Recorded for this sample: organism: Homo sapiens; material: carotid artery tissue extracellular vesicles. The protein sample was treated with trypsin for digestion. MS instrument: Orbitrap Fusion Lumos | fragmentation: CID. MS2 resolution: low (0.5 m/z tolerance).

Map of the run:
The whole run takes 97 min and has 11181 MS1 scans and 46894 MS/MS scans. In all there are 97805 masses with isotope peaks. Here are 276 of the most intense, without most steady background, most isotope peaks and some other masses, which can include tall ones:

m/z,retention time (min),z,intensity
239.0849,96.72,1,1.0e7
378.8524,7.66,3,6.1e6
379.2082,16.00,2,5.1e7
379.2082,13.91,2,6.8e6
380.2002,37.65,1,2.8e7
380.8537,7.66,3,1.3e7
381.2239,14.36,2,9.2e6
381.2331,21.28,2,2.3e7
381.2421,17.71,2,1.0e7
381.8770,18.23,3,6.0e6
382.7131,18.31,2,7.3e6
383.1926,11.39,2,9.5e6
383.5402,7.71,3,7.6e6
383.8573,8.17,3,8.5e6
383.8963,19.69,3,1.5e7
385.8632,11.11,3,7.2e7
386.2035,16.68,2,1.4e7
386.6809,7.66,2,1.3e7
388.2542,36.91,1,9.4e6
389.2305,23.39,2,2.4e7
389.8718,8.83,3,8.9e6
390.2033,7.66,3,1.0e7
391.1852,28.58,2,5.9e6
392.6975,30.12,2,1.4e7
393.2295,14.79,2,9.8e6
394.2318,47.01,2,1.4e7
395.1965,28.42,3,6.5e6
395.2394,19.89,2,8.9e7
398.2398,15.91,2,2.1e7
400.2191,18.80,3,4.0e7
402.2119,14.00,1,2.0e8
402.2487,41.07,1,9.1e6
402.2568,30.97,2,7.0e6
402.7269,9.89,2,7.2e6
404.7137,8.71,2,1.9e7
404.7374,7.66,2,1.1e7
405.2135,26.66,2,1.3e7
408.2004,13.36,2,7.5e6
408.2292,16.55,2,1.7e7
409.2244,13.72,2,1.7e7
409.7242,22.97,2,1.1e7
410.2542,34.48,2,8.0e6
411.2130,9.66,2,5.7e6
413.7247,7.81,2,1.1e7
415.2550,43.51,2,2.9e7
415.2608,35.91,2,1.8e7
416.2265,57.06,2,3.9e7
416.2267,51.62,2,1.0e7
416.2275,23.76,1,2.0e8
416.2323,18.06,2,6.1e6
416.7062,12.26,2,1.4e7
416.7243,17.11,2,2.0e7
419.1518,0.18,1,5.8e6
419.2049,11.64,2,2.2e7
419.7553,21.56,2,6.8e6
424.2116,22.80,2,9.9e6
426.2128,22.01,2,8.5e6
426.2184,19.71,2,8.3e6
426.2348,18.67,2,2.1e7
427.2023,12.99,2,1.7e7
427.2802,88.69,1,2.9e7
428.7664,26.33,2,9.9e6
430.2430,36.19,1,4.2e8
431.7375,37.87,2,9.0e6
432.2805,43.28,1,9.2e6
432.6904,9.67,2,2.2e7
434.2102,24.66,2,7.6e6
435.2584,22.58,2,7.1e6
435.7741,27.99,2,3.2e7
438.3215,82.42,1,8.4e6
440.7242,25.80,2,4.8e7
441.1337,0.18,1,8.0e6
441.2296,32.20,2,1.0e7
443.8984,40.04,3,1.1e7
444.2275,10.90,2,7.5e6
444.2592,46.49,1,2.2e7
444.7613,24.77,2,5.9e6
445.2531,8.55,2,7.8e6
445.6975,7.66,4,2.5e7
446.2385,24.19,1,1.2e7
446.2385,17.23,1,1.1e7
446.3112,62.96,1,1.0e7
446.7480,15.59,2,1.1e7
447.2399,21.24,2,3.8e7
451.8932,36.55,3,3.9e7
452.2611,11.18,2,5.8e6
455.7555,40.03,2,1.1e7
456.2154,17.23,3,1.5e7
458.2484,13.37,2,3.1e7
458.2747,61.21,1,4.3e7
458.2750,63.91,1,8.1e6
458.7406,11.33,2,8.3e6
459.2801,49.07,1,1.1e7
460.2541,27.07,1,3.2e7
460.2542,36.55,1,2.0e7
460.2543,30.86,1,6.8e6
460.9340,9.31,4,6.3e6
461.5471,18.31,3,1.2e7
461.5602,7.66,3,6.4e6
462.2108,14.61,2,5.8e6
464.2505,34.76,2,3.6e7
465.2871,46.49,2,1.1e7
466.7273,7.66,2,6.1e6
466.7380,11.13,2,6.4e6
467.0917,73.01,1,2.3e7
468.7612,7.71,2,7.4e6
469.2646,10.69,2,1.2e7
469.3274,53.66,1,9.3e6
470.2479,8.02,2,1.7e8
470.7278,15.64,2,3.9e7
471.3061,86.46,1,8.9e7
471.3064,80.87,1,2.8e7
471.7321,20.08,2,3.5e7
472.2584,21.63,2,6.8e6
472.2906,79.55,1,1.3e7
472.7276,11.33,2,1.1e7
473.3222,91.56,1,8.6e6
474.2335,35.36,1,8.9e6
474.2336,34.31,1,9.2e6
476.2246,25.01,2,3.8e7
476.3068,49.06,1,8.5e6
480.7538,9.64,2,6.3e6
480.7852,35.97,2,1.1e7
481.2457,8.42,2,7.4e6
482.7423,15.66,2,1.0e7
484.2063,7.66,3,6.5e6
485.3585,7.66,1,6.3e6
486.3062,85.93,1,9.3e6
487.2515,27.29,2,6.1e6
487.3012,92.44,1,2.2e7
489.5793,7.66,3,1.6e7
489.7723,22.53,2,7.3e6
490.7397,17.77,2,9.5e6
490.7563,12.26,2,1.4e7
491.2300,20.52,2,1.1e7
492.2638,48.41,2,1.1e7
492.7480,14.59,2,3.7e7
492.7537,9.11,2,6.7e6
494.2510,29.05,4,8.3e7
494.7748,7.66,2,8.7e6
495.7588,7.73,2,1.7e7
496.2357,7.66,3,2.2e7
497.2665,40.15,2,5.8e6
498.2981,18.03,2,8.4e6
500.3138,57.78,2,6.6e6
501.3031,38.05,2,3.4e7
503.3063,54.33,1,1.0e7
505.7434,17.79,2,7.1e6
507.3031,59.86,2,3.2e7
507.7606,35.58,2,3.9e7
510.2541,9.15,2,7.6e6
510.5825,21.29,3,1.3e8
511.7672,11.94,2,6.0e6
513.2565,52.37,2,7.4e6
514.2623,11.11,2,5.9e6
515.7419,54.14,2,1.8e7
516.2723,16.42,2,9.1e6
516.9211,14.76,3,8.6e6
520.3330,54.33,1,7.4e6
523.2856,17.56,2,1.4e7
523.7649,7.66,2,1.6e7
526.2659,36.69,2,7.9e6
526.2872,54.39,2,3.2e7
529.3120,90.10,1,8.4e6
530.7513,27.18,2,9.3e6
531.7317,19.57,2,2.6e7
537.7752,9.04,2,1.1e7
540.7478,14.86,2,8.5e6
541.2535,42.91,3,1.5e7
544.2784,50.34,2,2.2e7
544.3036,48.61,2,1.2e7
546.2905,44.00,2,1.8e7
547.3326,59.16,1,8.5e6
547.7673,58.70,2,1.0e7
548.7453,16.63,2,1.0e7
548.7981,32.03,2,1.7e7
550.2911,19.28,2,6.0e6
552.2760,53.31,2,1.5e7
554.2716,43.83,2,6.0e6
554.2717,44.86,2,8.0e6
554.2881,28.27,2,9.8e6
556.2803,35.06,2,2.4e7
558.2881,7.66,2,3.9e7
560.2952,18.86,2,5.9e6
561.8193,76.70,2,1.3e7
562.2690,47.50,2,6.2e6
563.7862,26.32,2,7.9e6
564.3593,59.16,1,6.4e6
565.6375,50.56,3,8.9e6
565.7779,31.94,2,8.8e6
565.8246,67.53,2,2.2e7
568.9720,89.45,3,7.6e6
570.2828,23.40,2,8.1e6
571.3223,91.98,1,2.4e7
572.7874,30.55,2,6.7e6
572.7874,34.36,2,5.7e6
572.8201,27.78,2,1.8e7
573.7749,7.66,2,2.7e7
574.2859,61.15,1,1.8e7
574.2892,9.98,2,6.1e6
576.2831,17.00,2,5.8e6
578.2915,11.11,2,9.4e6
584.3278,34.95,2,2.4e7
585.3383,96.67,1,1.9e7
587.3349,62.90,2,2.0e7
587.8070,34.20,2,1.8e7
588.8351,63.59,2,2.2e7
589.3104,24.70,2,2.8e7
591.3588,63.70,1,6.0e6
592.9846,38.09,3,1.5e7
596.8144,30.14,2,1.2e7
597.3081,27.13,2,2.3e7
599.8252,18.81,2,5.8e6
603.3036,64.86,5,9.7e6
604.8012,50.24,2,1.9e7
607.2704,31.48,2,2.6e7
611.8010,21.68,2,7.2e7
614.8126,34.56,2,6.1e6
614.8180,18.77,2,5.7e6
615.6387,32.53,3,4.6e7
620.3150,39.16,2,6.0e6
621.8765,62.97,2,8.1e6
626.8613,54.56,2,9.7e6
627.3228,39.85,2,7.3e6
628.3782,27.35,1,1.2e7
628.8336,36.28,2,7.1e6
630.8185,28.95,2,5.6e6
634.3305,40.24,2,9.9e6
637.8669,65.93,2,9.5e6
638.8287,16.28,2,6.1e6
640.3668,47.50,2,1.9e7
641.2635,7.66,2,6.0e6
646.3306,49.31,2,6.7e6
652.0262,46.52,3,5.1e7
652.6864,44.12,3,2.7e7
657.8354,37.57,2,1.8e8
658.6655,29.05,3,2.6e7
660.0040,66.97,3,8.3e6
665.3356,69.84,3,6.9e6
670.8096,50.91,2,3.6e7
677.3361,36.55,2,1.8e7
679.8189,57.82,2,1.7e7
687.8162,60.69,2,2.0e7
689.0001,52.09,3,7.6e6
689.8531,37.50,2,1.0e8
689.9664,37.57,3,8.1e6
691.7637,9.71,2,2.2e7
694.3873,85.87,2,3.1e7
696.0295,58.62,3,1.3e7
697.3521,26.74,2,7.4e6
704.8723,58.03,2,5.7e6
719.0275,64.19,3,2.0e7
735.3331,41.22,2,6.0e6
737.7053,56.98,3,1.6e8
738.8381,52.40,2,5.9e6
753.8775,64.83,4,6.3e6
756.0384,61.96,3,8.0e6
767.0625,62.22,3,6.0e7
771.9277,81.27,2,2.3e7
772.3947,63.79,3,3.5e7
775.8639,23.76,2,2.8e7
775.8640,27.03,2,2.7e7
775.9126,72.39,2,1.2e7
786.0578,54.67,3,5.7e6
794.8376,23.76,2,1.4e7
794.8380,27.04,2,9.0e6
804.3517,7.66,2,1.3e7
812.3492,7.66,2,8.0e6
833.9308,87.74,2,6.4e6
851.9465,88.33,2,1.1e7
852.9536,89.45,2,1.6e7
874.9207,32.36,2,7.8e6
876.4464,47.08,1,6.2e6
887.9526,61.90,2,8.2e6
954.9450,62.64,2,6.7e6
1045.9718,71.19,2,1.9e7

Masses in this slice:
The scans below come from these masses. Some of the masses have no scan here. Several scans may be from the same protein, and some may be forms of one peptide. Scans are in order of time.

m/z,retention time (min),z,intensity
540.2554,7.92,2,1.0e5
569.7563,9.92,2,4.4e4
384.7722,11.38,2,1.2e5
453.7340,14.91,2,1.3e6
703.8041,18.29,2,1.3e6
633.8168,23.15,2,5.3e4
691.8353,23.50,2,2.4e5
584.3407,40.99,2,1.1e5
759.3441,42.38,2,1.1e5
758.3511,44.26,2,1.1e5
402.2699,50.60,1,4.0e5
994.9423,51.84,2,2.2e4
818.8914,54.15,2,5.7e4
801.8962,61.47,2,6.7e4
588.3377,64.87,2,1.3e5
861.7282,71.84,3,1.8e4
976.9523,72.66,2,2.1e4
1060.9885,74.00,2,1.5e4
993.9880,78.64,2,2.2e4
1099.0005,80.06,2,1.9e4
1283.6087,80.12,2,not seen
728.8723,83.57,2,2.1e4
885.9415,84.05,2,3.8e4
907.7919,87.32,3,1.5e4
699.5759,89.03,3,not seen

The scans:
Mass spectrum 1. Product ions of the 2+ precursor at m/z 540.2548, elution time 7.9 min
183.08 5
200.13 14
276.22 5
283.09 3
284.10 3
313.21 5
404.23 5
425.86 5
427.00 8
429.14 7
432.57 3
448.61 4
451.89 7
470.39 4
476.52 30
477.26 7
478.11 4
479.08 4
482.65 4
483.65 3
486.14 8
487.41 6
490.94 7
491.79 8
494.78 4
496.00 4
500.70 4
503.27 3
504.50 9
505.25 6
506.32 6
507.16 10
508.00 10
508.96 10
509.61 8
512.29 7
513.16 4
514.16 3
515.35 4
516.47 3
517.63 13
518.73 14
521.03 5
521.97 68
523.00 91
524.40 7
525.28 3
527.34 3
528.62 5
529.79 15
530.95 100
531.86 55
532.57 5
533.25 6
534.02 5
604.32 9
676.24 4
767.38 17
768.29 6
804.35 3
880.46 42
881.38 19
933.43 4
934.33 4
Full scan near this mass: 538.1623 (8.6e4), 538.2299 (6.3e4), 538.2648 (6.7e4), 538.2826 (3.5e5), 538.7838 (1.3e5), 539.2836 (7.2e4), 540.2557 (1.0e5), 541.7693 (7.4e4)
Assignments: y2 +EK (276.22), y3 +Q (404.23), y4 +E (533.25), y5 +A (604.32), y6 +M[Dioxidation] (767.38), y7 +L (880.46), b2 +AQ (200.13), b3 +L (313.21), b6 +M[Dioxidation]AE (676.24), b7 +Q (804.35), b8 +E (933.43), y4-H2O (515.35), b2-NH3 (183.08), precursor-H2O++ (530.95), y6 M+1 (768.29), y7 M+1 (881.38)
Peptide matches:
1) AQLM[Dioxidation]AEQEK (confidence 90%)
Source protein: Guanylate-binding protein 2 (GBP2, P32456)

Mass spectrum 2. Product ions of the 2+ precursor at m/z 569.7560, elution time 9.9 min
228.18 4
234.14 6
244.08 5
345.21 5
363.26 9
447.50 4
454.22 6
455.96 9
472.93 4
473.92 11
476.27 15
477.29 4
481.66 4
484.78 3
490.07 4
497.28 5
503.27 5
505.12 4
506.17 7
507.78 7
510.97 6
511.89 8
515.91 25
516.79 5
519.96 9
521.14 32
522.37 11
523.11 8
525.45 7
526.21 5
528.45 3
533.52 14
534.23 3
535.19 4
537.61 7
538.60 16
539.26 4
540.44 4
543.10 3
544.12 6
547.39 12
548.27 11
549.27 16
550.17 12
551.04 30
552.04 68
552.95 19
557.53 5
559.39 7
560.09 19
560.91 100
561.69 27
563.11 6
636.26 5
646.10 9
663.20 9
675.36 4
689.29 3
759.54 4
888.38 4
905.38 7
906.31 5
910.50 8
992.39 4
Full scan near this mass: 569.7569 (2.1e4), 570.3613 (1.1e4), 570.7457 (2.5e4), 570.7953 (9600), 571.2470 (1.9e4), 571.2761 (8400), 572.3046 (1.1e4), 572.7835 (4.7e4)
Assignments: y2 +SK (234.14), y3 +E (363.26), y4 +I (476.27), y6 +NV (689.29), b6 (663.20), b8 +IE (905.38), b9 +S (992.39), b6-NH3 (646.10), b8-NH3 (888.38), precursor-H2O++ (560.91), y4 M+1 (477.29), b8 M+1 (906.31)
Peptide matches:
1) M[Dioxidation]GDNNVIESK (confidence 85%)
Source protein: Dynactin subunit 6 (DCTN6, O00399)

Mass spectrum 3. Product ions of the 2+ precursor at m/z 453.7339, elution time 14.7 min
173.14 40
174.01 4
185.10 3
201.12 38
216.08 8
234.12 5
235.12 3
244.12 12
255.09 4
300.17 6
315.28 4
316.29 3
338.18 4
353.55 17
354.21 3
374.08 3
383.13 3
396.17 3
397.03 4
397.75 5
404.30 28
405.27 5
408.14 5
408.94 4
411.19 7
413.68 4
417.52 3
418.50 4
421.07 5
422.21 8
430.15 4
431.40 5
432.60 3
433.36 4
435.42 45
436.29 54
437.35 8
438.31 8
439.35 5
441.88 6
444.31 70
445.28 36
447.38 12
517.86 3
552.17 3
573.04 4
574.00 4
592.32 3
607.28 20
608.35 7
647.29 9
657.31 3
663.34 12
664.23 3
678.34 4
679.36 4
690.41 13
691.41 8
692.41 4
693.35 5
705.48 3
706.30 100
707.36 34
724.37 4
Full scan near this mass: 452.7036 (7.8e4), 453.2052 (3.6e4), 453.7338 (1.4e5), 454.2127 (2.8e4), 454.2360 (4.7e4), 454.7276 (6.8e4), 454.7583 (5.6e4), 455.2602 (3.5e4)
Assignments: y2 +PK (244.12), y3 +A (315.28), y4 +E (444.31), y5 +M[Dioxidation] (607.28), y6 +V (706.30), y6++ (353.55), b2 +SL (201.12), b3 +V (300.17), b5 +M[Dioxidation]E (592.32), b6 +A (663.34), a2 (173.14), y5 M+1 (608.35), b6 M+1 (664.23), y6 M+1 (707.36)
Peptide matches:
1) SLVM[Dioxidation]EAPK (confidence 90%)
Source protein: Delta-sarcoglycan (SGCD, Q92629)

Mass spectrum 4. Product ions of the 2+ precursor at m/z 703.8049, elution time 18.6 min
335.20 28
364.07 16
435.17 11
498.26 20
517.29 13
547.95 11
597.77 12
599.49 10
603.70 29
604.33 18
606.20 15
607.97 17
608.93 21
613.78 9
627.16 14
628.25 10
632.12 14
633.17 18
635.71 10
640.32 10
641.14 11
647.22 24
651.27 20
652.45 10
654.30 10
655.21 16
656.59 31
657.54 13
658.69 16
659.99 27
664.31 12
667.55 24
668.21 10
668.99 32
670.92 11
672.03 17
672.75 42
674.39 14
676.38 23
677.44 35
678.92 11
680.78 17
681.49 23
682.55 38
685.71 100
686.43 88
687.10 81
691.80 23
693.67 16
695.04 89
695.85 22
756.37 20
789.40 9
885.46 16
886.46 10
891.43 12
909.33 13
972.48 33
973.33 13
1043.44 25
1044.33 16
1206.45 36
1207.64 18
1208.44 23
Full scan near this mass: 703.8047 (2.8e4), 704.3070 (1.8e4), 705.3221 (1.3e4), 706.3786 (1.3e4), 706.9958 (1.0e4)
Assignments: y3 +STK (335.20), y4 +Y (498.26), y5 +E (627.16), y6 +E (756.37), y7 +E (885.46), y8 +S (972.48), y9 +A (1043.44), y10 +M[Dioxidation] (1206.45), y10++ (603.70), b3 +SLM[Dioxidation] (364.07), b4 +A (435.17), b6 +SE (651.27), b8 +EE (909.33), b6-H2O (633.17), b8-H2O (891.43), precursor-H2O++ (695.04), b6 M+1 (652.45), y7 M+1 (886.46), y8 M+1 (973.33), y9 M+1 (1044.33), y10 M+1 (1207.64)
Peptide matches:
1) SLM[Dioxidation]ASEEEYSTK (confidence 90%)
Source protein: Isoform 2 of Tropomyosin beta chain (TPM2, P07951-2) (or a close relative)

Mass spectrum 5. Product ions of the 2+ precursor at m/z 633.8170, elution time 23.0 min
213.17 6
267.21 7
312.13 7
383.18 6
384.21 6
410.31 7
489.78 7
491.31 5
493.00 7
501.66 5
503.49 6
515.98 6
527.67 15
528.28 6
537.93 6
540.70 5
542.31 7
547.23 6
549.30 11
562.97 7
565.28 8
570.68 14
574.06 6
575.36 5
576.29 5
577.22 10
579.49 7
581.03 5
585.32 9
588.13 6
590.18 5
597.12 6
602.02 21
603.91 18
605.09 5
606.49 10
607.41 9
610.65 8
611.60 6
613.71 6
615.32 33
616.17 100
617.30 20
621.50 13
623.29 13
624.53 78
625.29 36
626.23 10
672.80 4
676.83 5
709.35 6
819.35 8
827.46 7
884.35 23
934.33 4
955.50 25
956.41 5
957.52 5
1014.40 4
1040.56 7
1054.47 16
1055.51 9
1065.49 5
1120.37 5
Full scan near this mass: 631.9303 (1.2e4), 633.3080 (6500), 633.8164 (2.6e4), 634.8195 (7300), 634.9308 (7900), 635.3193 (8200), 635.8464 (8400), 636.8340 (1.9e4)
Assignments: y7 (827.46), y8 +G (884.35), y9 +A (955.50), y10 +V (1054.47), y10++ (527.67), b2 +VL (213.17), b3 +V (312.13), b4 +A (383.18), b8 (819.35), b9 +D (934.33), b11 +SV (1120.37), precursor-H2O++ (624.53), y9 M+1 (956.41), y10 M+1 (1055.51)
Peptide matches:
1) VLVAGDTM[Dioxidation]DSVK (confidence 85%)
Source protein: AP-2 complex subunit alpha-2 (AP2A2, O94973)

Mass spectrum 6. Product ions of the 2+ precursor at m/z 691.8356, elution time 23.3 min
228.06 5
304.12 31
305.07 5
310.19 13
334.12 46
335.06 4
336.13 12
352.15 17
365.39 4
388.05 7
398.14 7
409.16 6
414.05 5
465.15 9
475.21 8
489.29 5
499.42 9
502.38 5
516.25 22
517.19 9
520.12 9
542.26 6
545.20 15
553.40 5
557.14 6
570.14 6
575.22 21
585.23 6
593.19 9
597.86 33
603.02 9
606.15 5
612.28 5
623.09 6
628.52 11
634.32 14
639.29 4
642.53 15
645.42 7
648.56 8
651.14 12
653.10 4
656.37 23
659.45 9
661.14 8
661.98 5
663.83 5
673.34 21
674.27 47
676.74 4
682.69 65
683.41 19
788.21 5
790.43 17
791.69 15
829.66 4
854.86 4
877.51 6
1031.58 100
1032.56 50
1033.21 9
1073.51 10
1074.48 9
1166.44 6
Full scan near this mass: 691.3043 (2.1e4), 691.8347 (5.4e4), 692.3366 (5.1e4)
Assignments: y2 +YK (310.19), y3 +V (409.16), y5 +PQ (634.32), y7 +VG (790.43), y8 +S (877.51), y10 +PG (1031.58), y10++ (516.25), y11++ +M[Dioxidation] (597.86), y12++ +T (648.56), b3 +STM[Dioxidation] (352.15), b6 +PGS (593.19), b11 (1073.51), y6-H2O (673.34), b3-H2O (334.12), b6-H2O (575.22), b7-H2O (674.27), precursor-H2O++ (682.69), y10 M+1 (1032.56)
Peptide matches:
1) STM[Dioxidation]PGSVGPQVYK (confidence 90%)
Source protein: Delta-sarcoglycan (SGCD, Q92629)

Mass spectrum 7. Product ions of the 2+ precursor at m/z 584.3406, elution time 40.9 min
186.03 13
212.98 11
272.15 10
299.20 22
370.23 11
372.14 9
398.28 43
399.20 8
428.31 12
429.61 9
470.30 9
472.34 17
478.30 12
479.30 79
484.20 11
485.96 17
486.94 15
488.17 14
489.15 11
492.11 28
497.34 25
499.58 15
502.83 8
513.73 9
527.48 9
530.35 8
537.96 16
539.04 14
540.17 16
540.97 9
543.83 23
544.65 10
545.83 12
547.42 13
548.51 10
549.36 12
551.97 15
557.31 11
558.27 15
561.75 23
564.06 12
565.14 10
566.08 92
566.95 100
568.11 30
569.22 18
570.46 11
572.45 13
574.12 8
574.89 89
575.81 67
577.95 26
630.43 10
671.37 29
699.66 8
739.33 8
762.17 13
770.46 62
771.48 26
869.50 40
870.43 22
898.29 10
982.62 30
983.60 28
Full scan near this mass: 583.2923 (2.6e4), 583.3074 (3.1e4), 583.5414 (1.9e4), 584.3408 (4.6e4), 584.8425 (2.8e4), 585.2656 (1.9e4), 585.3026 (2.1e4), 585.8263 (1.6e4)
Assignments: y5 (557.31), y6 +N (671.37), y7 +V (770.46), y8 +V (869.50), y9 +L (982.62), b2 +GQ (186.03), b3 +L (299.20), b4 +V (398.28), b5 +V (497.34), b5-H2O (479.30), a4 (370.23), precursor-H2O++ (574.89), b4 M+1 (399.20), y7 M+1 (771.48), y8 M+1 (870.43)
Peptide matches:
1) GQLVVNPEALK (confidence 99%)
Source protein: Guanylate-binding protein 2 (GBP2, P32456)

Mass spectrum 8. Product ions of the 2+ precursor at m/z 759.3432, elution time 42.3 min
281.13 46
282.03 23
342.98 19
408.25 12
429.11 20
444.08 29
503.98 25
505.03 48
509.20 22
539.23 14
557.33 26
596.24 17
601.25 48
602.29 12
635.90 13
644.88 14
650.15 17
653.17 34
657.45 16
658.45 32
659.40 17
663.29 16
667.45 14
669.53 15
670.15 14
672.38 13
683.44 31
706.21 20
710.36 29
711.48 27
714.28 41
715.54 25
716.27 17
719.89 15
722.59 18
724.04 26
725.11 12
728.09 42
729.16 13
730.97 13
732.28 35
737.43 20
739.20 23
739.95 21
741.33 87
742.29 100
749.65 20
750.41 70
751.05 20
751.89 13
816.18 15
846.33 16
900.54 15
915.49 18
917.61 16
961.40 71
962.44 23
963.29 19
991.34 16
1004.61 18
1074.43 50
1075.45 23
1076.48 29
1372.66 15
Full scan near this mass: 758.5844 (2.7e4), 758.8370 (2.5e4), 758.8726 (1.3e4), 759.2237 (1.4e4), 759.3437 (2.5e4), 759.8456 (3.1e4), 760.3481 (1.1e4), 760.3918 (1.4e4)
Assignments: y3 +FNK (408.25), y4 +T (509.20), y5 +S (596.24), y6 +S (683.44), y7 +M[Dioxidation] (846.33), y8 +D (961.40), y9 +L (1074.43), y11++ +QL (658.45), b4 (444.08), b5 +L (557.33), b6 +D (672.38), b5-H2O (539.23), b9-H2O (991.34), precursor-H2O++ (750.41), y8 M+1 (962.44), y9 M+1 (1075.45)
Peptide matches:
1) SDQLLDM[Dioxidation]SSTFNK (confidence 90%)
Source protein: Vesicle-associated membrane protein 5 (VAMP5, O95183)

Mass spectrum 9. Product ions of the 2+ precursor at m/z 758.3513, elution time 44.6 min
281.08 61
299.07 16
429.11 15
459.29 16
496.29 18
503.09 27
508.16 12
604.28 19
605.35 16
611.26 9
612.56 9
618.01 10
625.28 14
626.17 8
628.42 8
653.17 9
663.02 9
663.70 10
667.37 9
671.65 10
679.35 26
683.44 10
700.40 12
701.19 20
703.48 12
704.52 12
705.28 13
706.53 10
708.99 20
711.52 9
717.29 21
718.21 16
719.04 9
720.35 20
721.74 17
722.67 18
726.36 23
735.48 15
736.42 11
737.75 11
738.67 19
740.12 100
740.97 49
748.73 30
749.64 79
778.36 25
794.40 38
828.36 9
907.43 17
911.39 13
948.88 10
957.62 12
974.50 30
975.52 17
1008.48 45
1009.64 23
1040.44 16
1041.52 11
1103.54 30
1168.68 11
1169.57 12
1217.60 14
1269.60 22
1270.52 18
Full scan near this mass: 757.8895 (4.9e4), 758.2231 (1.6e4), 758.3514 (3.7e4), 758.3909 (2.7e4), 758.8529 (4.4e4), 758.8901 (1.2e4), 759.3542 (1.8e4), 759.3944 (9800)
Assignments: y4 (459.29), y6 +GM[Dioxidation] (679.35), y7 +D (794.40), y8 +I (907.43), y9 +T (1008.48), y11 +NF (1269.60), y12++ +M[Oxidation] (708.99), b4 (508.16), y5-H2O (604.28), b9-NH3 (1040.44), precursor-H2O++ (749.64), y9 M+1 (1009.64), b9-NH3 M+1 (1041.52), y11 M+1 (1270.52)
Peptide matches:
1) VM[Oxidation]NFTIDGM[Dioxidation]GNLR (confidence 90%)
Source protein: Delta-sarcoglycan (SGCD, Q92629)

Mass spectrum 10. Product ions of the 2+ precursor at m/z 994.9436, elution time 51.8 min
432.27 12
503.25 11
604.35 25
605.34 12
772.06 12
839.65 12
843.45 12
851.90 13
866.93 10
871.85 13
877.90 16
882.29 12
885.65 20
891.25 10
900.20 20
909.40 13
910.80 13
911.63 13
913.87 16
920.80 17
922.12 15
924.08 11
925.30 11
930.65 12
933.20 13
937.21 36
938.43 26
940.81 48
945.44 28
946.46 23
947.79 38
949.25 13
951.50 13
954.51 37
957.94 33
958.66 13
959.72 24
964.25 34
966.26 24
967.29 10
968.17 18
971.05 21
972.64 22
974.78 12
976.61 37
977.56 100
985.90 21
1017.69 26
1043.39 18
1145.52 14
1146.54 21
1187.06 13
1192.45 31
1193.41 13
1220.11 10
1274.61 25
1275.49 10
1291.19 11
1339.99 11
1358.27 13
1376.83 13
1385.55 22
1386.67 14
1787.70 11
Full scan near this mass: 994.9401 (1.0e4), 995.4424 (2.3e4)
Assignments: y4 (432.27), y5 +A (503.25), y6 +T (604.35), y9 +DQV (946.46), y11 +QA (1145.52), y12 +E (1274.61), b9 (1043.39), b12 +DQV (1385.55), precursor-H2O++ (985.90), y6 M+1 (605.34), y12 M+1 (1275.49), b12 M+1 (1386.67)
Peptide matches:
1) M[Dioxidation]TDSFTEQADQVTAEVGK (confidence 40%)
Source protein: Dihydropteridine reductase (QDPR, P09417), if the peptide is right

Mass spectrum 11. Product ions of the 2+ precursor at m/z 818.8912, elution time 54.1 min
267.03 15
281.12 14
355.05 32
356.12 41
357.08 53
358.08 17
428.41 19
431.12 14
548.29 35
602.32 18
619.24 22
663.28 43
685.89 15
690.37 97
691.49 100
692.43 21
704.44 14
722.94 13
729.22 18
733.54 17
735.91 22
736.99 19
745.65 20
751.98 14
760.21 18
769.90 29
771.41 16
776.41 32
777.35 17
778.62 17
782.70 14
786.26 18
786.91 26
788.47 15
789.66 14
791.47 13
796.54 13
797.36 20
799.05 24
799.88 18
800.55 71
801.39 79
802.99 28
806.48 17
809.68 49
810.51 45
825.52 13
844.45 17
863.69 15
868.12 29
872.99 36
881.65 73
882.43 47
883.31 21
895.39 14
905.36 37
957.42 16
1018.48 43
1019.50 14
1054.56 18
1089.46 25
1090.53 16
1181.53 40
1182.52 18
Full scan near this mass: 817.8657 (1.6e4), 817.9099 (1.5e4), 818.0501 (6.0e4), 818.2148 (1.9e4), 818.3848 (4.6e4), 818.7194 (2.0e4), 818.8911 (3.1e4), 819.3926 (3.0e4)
Assignments: y5 (548.29), y6 +D (663.28), y7 +L (776.41), y8 +E (905.36), y9 +L (1018.48), y10 +M[Dioxidation] (1181.53), b5 (619.24), b9 (1089.46), b5-NH3 (602.32), b7-NH3 (844.45), b8-NH3 (957.42), a6 (704.44), precursor-H2O++ (809.68), y7 M+1 (777.35), y9 M+1 (1019.50), b9 M+1 (1090.53), y10 M+1 (1182.52)
Peptide matches:
1) LDNLM[Dioxidation]LELDGTENK (confidence 90%)
Source protein: Gamma-enolase (ENO2, P09104)

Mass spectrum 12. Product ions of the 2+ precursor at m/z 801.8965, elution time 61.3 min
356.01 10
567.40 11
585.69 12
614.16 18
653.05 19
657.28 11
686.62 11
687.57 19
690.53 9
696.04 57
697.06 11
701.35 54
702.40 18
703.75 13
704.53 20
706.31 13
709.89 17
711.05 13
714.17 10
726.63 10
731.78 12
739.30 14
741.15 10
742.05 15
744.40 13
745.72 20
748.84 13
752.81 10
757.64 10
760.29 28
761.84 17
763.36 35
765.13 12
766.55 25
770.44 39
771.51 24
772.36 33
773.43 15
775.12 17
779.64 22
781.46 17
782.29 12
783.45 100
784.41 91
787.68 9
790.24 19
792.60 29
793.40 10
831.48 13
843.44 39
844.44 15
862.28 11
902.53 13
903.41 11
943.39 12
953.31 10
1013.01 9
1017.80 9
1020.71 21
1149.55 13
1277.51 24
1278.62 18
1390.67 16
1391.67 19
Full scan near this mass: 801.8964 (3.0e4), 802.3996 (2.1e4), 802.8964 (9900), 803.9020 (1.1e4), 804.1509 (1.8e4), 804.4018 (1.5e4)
Assignments: y4 (614.16), y5 +S (701.35), y6 +A (772.36), y7 +A (843.44), y11 (1277.51), y12 +I (1390.67), y12++ (696.04), b7 (760.29), b8 +A (831.48), b9 +A (902.53), y5 M+1 (702.40), y6 M+1 (773.43), y7 M+1 (844.44), y11 M+1 (1278.62)
Peptide matches:
1) IVIGM[Dioxidation]DVAASEFYR (confidence 85%)
Source protein: Gamma-enolase (ENO2, P09104)

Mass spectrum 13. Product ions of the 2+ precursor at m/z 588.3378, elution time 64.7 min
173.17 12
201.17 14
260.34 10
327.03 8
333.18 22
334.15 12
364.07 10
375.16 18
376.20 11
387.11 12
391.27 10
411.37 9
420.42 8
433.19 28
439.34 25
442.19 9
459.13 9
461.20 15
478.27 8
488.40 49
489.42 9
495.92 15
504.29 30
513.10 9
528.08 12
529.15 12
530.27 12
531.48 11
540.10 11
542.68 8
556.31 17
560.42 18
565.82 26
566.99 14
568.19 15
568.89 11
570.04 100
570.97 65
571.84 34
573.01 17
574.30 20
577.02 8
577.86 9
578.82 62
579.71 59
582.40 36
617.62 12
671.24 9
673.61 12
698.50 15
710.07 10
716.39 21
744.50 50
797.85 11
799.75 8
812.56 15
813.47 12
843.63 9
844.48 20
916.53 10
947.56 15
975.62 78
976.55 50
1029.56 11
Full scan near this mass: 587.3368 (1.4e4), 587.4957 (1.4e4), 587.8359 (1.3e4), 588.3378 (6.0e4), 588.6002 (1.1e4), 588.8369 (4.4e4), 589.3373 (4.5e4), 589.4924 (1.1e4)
Assignments: y2 +IK (260.34), y3 +D (375.16), y4 +I (488.40), y6 +LP (698.50), y7 +N (812.56), y8 +Y (975.62), b2 +SI (201.17), b4 +YN (478.27), b8 (916.53), b9 +I (1029.56), b4-NH3 (461.20), b5-NH3 (574.30), a2 (173.17), y4 M+1 (489.42), y8 M+1 (976.55)
Peptide matches:
1) SIYNLPIDIK (confidence 99%)
Source protein: Protein of uncharacterized function (DUF2479) (NCTC503_02172, A0A4U9RQE4, Hathewaya histolytica)

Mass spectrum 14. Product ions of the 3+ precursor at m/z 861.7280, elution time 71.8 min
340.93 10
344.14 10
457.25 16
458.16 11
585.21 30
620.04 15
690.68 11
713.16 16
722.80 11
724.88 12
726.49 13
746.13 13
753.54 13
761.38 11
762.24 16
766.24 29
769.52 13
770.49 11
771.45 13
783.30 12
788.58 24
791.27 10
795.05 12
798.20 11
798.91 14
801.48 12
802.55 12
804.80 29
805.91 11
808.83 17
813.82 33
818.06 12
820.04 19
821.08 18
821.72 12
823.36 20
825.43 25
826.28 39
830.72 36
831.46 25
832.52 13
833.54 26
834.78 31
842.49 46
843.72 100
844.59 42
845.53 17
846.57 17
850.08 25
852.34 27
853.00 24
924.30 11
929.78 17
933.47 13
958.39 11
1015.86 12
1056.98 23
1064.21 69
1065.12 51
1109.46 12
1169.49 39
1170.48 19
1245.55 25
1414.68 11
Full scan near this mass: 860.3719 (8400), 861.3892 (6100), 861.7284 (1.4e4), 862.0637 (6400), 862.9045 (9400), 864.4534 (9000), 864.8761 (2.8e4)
Assignments: nothing assigned
Peptide matches: unassigned

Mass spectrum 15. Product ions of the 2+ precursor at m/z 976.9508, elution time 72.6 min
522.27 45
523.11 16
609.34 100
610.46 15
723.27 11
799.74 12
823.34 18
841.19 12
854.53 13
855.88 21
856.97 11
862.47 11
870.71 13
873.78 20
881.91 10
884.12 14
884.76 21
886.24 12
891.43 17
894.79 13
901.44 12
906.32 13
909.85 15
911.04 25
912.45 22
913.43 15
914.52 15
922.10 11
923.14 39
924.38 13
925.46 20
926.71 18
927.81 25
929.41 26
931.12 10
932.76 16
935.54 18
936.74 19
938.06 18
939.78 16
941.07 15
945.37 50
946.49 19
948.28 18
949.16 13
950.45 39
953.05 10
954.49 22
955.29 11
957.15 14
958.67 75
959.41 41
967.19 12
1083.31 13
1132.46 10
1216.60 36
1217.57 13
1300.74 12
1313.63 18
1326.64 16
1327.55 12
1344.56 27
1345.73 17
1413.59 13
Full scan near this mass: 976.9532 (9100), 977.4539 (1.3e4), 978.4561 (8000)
Assignments: y4 (522.27), y5 +S (609.34), y7 +TI (823.34), y10 +M[Dioxidation]DD (1216.60), b11 (1344.56), b11-H2O (1326.64), b12-H2O (1413.59), y4 M+1 (523.11), y5 M+1 (610.46), y10 M+1 (1217.57), b11-H2O M+1 (1327.55), b11 M+1 (1345.73)
Peptide matches:
1) VLYDFVM[Dioxidation]DDTISPYSR (confidence 40%)
Source protein: Sphingolipid delta(4)-desaturase DES1 (DEGS1, O15121), if the peptide is right

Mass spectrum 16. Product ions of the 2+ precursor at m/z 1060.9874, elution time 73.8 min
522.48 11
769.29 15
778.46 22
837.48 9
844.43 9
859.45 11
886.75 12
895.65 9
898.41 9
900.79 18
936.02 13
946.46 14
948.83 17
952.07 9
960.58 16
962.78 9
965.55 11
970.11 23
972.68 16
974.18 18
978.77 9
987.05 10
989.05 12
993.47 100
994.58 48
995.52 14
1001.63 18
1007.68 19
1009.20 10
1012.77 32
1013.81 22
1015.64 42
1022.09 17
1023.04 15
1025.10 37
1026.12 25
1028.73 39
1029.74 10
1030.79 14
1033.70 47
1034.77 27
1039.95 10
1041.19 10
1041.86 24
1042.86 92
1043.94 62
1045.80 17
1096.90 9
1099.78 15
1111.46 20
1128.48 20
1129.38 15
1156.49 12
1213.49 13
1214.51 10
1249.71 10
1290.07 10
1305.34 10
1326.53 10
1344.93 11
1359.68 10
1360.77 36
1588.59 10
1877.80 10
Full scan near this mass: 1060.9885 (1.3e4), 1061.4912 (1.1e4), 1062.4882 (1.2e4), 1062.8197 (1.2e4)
Assignments: y8 (993.47), y9 +Y (1156.49), y10 +G (1213.49), y11 +I (1326.53), b9 (965.55), b10 +Y (1128.48), b16 (1877.80), b7-NH3 (778.46), b10-NH3 (1111.46), y8 M+1 (994.58), b10 M+1 (1129.38), y10 M+1 (1214.51)
Peptide matches:
1) ADAIYNM[Oxidation]IGYPNFIM[Dioxidation]DPK (confidence 40%)
Source protein: Endothelin-converting enzyme 1 (ECE1, P42892), if the peptide is right

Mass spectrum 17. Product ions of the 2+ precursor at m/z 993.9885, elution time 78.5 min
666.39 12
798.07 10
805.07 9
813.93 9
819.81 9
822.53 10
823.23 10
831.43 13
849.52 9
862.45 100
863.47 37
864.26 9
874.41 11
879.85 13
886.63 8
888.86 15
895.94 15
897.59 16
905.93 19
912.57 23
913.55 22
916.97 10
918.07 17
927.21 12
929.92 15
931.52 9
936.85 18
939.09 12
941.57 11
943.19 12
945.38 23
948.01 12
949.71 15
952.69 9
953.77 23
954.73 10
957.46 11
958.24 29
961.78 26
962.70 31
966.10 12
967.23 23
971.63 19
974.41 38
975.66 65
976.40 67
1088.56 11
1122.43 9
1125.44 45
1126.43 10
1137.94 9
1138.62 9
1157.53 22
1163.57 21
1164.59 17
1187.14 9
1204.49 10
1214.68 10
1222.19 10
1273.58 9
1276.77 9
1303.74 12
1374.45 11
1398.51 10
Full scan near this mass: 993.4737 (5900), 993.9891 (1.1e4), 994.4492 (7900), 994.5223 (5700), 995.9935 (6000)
Assignments: y6 (666.39), y8 +PV (862.45), y9 +L (975.66), y10 +I (1088.56), b9 (1125.44), b10-H2O (1204.49), b11-H2O (1303.74), y8 M+1 (863.47), b9 M+1 (1126.43)
Peptide matches:
1) LAM[Dioxidation]QEFM[Oxidation]ILPVGAESFR (confidence 35%)
Source protein: Gamma-enolase (ENO2, P09104), if the peptide is right

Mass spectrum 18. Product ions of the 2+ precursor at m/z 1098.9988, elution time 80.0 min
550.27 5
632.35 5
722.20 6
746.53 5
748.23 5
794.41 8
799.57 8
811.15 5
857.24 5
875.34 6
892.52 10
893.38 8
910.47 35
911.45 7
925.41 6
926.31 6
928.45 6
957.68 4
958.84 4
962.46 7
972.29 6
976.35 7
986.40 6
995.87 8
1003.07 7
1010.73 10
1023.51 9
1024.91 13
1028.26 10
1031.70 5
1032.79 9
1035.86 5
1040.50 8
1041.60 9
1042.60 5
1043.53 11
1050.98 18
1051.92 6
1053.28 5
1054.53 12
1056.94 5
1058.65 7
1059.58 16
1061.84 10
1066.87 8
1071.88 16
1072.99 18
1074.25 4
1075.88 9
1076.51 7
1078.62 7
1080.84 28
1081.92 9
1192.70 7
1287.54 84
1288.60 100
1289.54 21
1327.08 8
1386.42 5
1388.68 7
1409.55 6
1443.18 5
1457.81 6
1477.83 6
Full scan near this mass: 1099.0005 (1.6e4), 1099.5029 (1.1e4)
Assignments: y6 (799.57), y7 +Y (962.46), y10 +PDL (1287.54), y12 +AV (1457.81), b8 (910.47), b6-H2O (722.20), b7-NH3 (794.41), b8-H2O (892.52), b8 M+1 (911.45)
Peptide matches:
1) VFNDYTAVPDLYFENAM[Dioxidation]R (confidence 35%)
Source protein: Endothelin-converting enzyme 1 (ECE1, P42892), if the peptide is right

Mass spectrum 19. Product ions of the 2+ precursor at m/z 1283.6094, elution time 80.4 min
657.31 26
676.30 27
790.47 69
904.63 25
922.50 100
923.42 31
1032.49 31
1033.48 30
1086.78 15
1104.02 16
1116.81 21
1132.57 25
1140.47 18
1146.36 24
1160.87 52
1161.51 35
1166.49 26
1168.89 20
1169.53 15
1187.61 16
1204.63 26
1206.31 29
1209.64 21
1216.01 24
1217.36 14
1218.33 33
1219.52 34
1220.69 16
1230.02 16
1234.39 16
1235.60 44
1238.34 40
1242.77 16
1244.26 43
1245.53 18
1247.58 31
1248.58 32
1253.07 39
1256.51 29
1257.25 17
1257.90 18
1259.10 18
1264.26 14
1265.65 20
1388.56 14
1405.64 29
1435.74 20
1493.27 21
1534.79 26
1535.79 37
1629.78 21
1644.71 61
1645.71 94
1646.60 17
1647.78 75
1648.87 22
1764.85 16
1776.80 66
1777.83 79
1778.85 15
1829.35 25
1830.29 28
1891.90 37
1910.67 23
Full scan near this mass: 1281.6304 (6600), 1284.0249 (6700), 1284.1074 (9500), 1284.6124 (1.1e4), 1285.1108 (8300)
Assignments: y6 (676.30), y7 +N (790.47), y9 +IE (1032.49), y10 +E (1161.51), y15 (1644.71), b9 (922.50), b11 +PL (1132.57), b12 +S (1219.52), b14 +SV (1405.64), b15 +E (1534.79), b16 +I (1647.78), b17 +E (1776.80), b16-H2O (1629.78), b9 M+1 (923.42), b12 M+1 (1220.69), b16 M+1 (1648.87), b17 M+1 (1777.83)
Peptide matches:
1) PLPSPDTDVPLSSVEIENPETSDQ (confidence 90%)
Source protein: Glycophorin-A (GYPA, P02724)

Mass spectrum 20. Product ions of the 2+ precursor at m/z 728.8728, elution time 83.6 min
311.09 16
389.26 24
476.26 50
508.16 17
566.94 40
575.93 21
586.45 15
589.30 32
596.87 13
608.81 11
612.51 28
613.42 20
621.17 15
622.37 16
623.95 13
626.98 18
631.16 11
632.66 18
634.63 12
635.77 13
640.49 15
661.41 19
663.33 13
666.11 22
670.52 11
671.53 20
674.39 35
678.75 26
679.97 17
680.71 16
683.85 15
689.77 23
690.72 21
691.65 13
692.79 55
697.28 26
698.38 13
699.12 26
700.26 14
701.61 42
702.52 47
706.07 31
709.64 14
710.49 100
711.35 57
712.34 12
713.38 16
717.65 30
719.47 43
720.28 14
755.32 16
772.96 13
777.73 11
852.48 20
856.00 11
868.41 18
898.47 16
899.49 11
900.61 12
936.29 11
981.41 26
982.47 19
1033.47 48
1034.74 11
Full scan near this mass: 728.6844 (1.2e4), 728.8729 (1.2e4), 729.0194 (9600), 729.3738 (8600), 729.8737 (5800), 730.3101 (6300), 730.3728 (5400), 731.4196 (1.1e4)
Assignments: y3 +LTR (389.26), y4 +S (476.26), y5 +L (589.30), y6 +L (702.52), b2 +M[Dioxidation]F (311.09), b6 (755.32), b7 +L (868.41), b8 +L (981.41), b8 M+1 (982.47)
Peptide matches:
1) M[Dioxidation]FSDEILLSLTR (confidence 35%)
Source protein: Protein O-glucosyltransferase 3 (POGLUT3, Q7Z4H8), if the peptide is right

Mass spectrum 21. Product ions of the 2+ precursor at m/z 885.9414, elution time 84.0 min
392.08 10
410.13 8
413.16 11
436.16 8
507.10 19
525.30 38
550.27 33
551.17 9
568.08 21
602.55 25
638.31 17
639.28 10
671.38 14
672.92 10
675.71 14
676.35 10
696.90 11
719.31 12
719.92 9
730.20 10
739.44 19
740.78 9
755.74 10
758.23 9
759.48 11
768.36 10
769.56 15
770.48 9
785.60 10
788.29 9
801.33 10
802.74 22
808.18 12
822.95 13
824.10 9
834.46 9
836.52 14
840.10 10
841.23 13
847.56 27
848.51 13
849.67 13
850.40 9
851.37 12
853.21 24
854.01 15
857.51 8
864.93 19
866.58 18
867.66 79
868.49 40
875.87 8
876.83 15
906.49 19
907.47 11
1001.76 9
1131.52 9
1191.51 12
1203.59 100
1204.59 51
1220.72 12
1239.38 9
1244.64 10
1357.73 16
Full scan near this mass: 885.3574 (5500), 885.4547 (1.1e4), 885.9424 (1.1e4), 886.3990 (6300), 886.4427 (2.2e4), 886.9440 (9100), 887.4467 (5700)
Assignments: y7 (906.49), y10 +PSI (1203.59), y12++ +SF (719.31), b5 (568.08), b5-H2O (550.27), precursor-H2O++ (876.83), y7 M+1 (907.47), y10 M+1 (1204.59)
Peptide matches:
1) DFASFPSINLQQM[Dioxidation]LK (confidence 40%)
Source protein: Protein O-glucosyltransferase 3 (POGLUT3, Q7Z4H8), if the peptide is right

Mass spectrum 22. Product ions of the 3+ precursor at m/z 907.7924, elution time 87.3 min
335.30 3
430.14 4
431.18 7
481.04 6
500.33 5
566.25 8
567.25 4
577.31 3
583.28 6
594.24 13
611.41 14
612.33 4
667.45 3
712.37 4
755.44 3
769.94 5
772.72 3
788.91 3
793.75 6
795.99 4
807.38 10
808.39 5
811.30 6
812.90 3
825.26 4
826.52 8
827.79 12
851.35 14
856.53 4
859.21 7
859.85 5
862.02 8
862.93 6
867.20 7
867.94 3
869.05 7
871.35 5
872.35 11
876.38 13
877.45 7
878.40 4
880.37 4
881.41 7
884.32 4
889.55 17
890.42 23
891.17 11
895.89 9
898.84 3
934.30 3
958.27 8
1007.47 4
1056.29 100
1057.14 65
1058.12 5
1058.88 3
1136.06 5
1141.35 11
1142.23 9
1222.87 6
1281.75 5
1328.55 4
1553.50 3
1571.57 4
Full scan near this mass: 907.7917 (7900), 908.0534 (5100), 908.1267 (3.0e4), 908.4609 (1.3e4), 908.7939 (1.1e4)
Assignments: y8 (890.42), y16++ (958.27), y17++ +V (1007.47), y18++ +P (1056.29), y20++ +GL (1141.35), b5 (611.41), b7 +PV (807.38), b14++ (859.85), b5-NH3 (594.24), b5 M+1 (612.33), b7 M+1 (808.39)
Peptide matches:
1) YNM[Dioxidation]GLPVDFDQYNELHLPAVILK (confidence 40%)
Source protein: Rho GTPase-activating protein 1 (ARHGAP1, Q07960), if the peptide is right

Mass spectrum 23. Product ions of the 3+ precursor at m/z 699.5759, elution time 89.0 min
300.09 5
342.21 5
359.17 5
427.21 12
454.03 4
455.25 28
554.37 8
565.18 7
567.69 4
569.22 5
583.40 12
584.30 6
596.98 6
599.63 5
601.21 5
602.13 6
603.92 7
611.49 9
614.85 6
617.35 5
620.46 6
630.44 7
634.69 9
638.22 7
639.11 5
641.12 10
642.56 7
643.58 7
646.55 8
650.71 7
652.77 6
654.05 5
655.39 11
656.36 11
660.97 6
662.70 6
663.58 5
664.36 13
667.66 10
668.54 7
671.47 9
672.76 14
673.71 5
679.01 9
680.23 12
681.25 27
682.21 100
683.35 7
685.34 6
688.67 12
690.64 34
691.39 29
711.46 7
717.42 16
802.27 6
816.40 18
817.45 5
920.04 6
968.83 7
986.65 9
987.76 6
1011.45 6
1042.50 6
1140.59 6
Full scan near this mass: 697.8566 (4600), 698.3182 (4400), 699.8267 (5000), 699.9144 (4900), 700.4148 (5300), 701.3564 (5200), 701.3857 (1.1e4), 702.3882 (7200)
Assignments: nothing assigned
Peptide matches: no confident match

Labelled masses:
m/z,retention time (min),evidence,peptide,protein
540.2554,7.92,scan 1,AQLM[Dioxidation]AEQEK,GBP2
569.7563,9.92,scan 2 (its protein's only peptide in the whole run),M[Dioxidation]GDNNVIESK,DCTN6 (rests on one peptide)
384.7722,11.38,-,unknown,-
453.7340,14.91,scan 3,SLVM[Dioxidation]EAPK,SGCD
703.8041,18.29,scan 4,SLM[Dioxidation]ASEEEYSTK,TPM2 (or a close relative)
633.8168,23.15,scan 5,VLVAGDTM[Dioxidation]DSVK,AP2A2
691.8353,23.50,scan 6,STM[Dioxidation]PGSVGPQVYK,SGCD
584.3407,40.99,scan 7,GQLVVNPEALK,GBP2
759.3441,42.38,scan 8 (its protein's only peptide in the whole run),SDQLLDM[Dioxidation]SSTFNK,VAMP5 (rests on one peptide)
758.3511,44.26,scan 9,VM[Oxidation]NFTIDGM[Dioxidation]GNLR,SGCD
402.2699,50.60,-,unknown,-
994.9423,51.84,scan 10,M[Dioxidation]TDSFTEQADQVTAEVGK (only a guess),"QDPR, if the peptide is right"
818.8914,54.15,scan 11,LDNLM[Dioxidation]LELDGTENK,ENO2
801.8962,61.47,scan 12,IVIGM[Dioxidation]DVAASEFYR,ENO2
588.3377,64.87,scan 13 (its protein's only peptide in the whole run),SIYNLPIDIK,Protein of uncharacterized function (DUF2479) (A0A4U9RQE4) (rests on one peptide)
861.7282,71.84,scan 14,unknown,-
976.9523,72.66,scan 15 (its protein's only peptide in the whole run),VLYDFVM[Dioxidation]DDTISPYSR (only a guess),"DEGS1, if the peptide is right (rests on one peptide)"
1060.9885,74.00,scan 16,ADAIYNM[Oxidation]IGYPNFIM[Dioxidation]DPK (only a guess),"ECE1, if the peptide is right"
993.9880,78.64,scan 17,LAM[Dioxidation]QEFM[Oxidation]ILPVGAESFR (only a guess),"ENO2, if the peptide is right"
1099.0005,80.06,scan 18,VFNDYTAVPDLYFENAM[Dioxidation]R (only a guess),"ECE1, if the peptide is right"
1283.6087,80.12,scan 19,PLPSPDTDVPLSSVEIENPETSDQ,GYPA
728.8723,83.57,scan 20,M[Dioxidation]FSDEILLSLTR (only a guess),"POGLUT3, if the peptide is right"
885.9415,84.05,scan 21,DFASFPSINLQQM[Dioxidation]LK (only a guess),"POGLUT3, if the peptide is right"
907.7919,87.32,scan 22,YNM[Dioxidation]GLPVDFDQYNELHLPAVILK (only a guess),"ARHGAP1, if the peptide is right"
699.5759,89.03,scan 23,unknown,-

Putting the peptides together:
- Scans 1 and 7: 2 peptides of Guanylate-binding protein 2 (GBP2, P32456). These scans cover residues 19-29 and 538-546 of its 591 residues.
- Scans 3, 6 and 9: 3 peptides of Delta-sarcoglycan (SGCD, Q92629). These scans cover residues 11-23, 58-70 and 198-205 of its 289 residues.
- Scans 11 and 12: 2 peptides of Gamma-enolase (ENO2, P09104). These scans cover residues 90-103 and 240-253 of its 434 residues. Scan 17 may belong here too.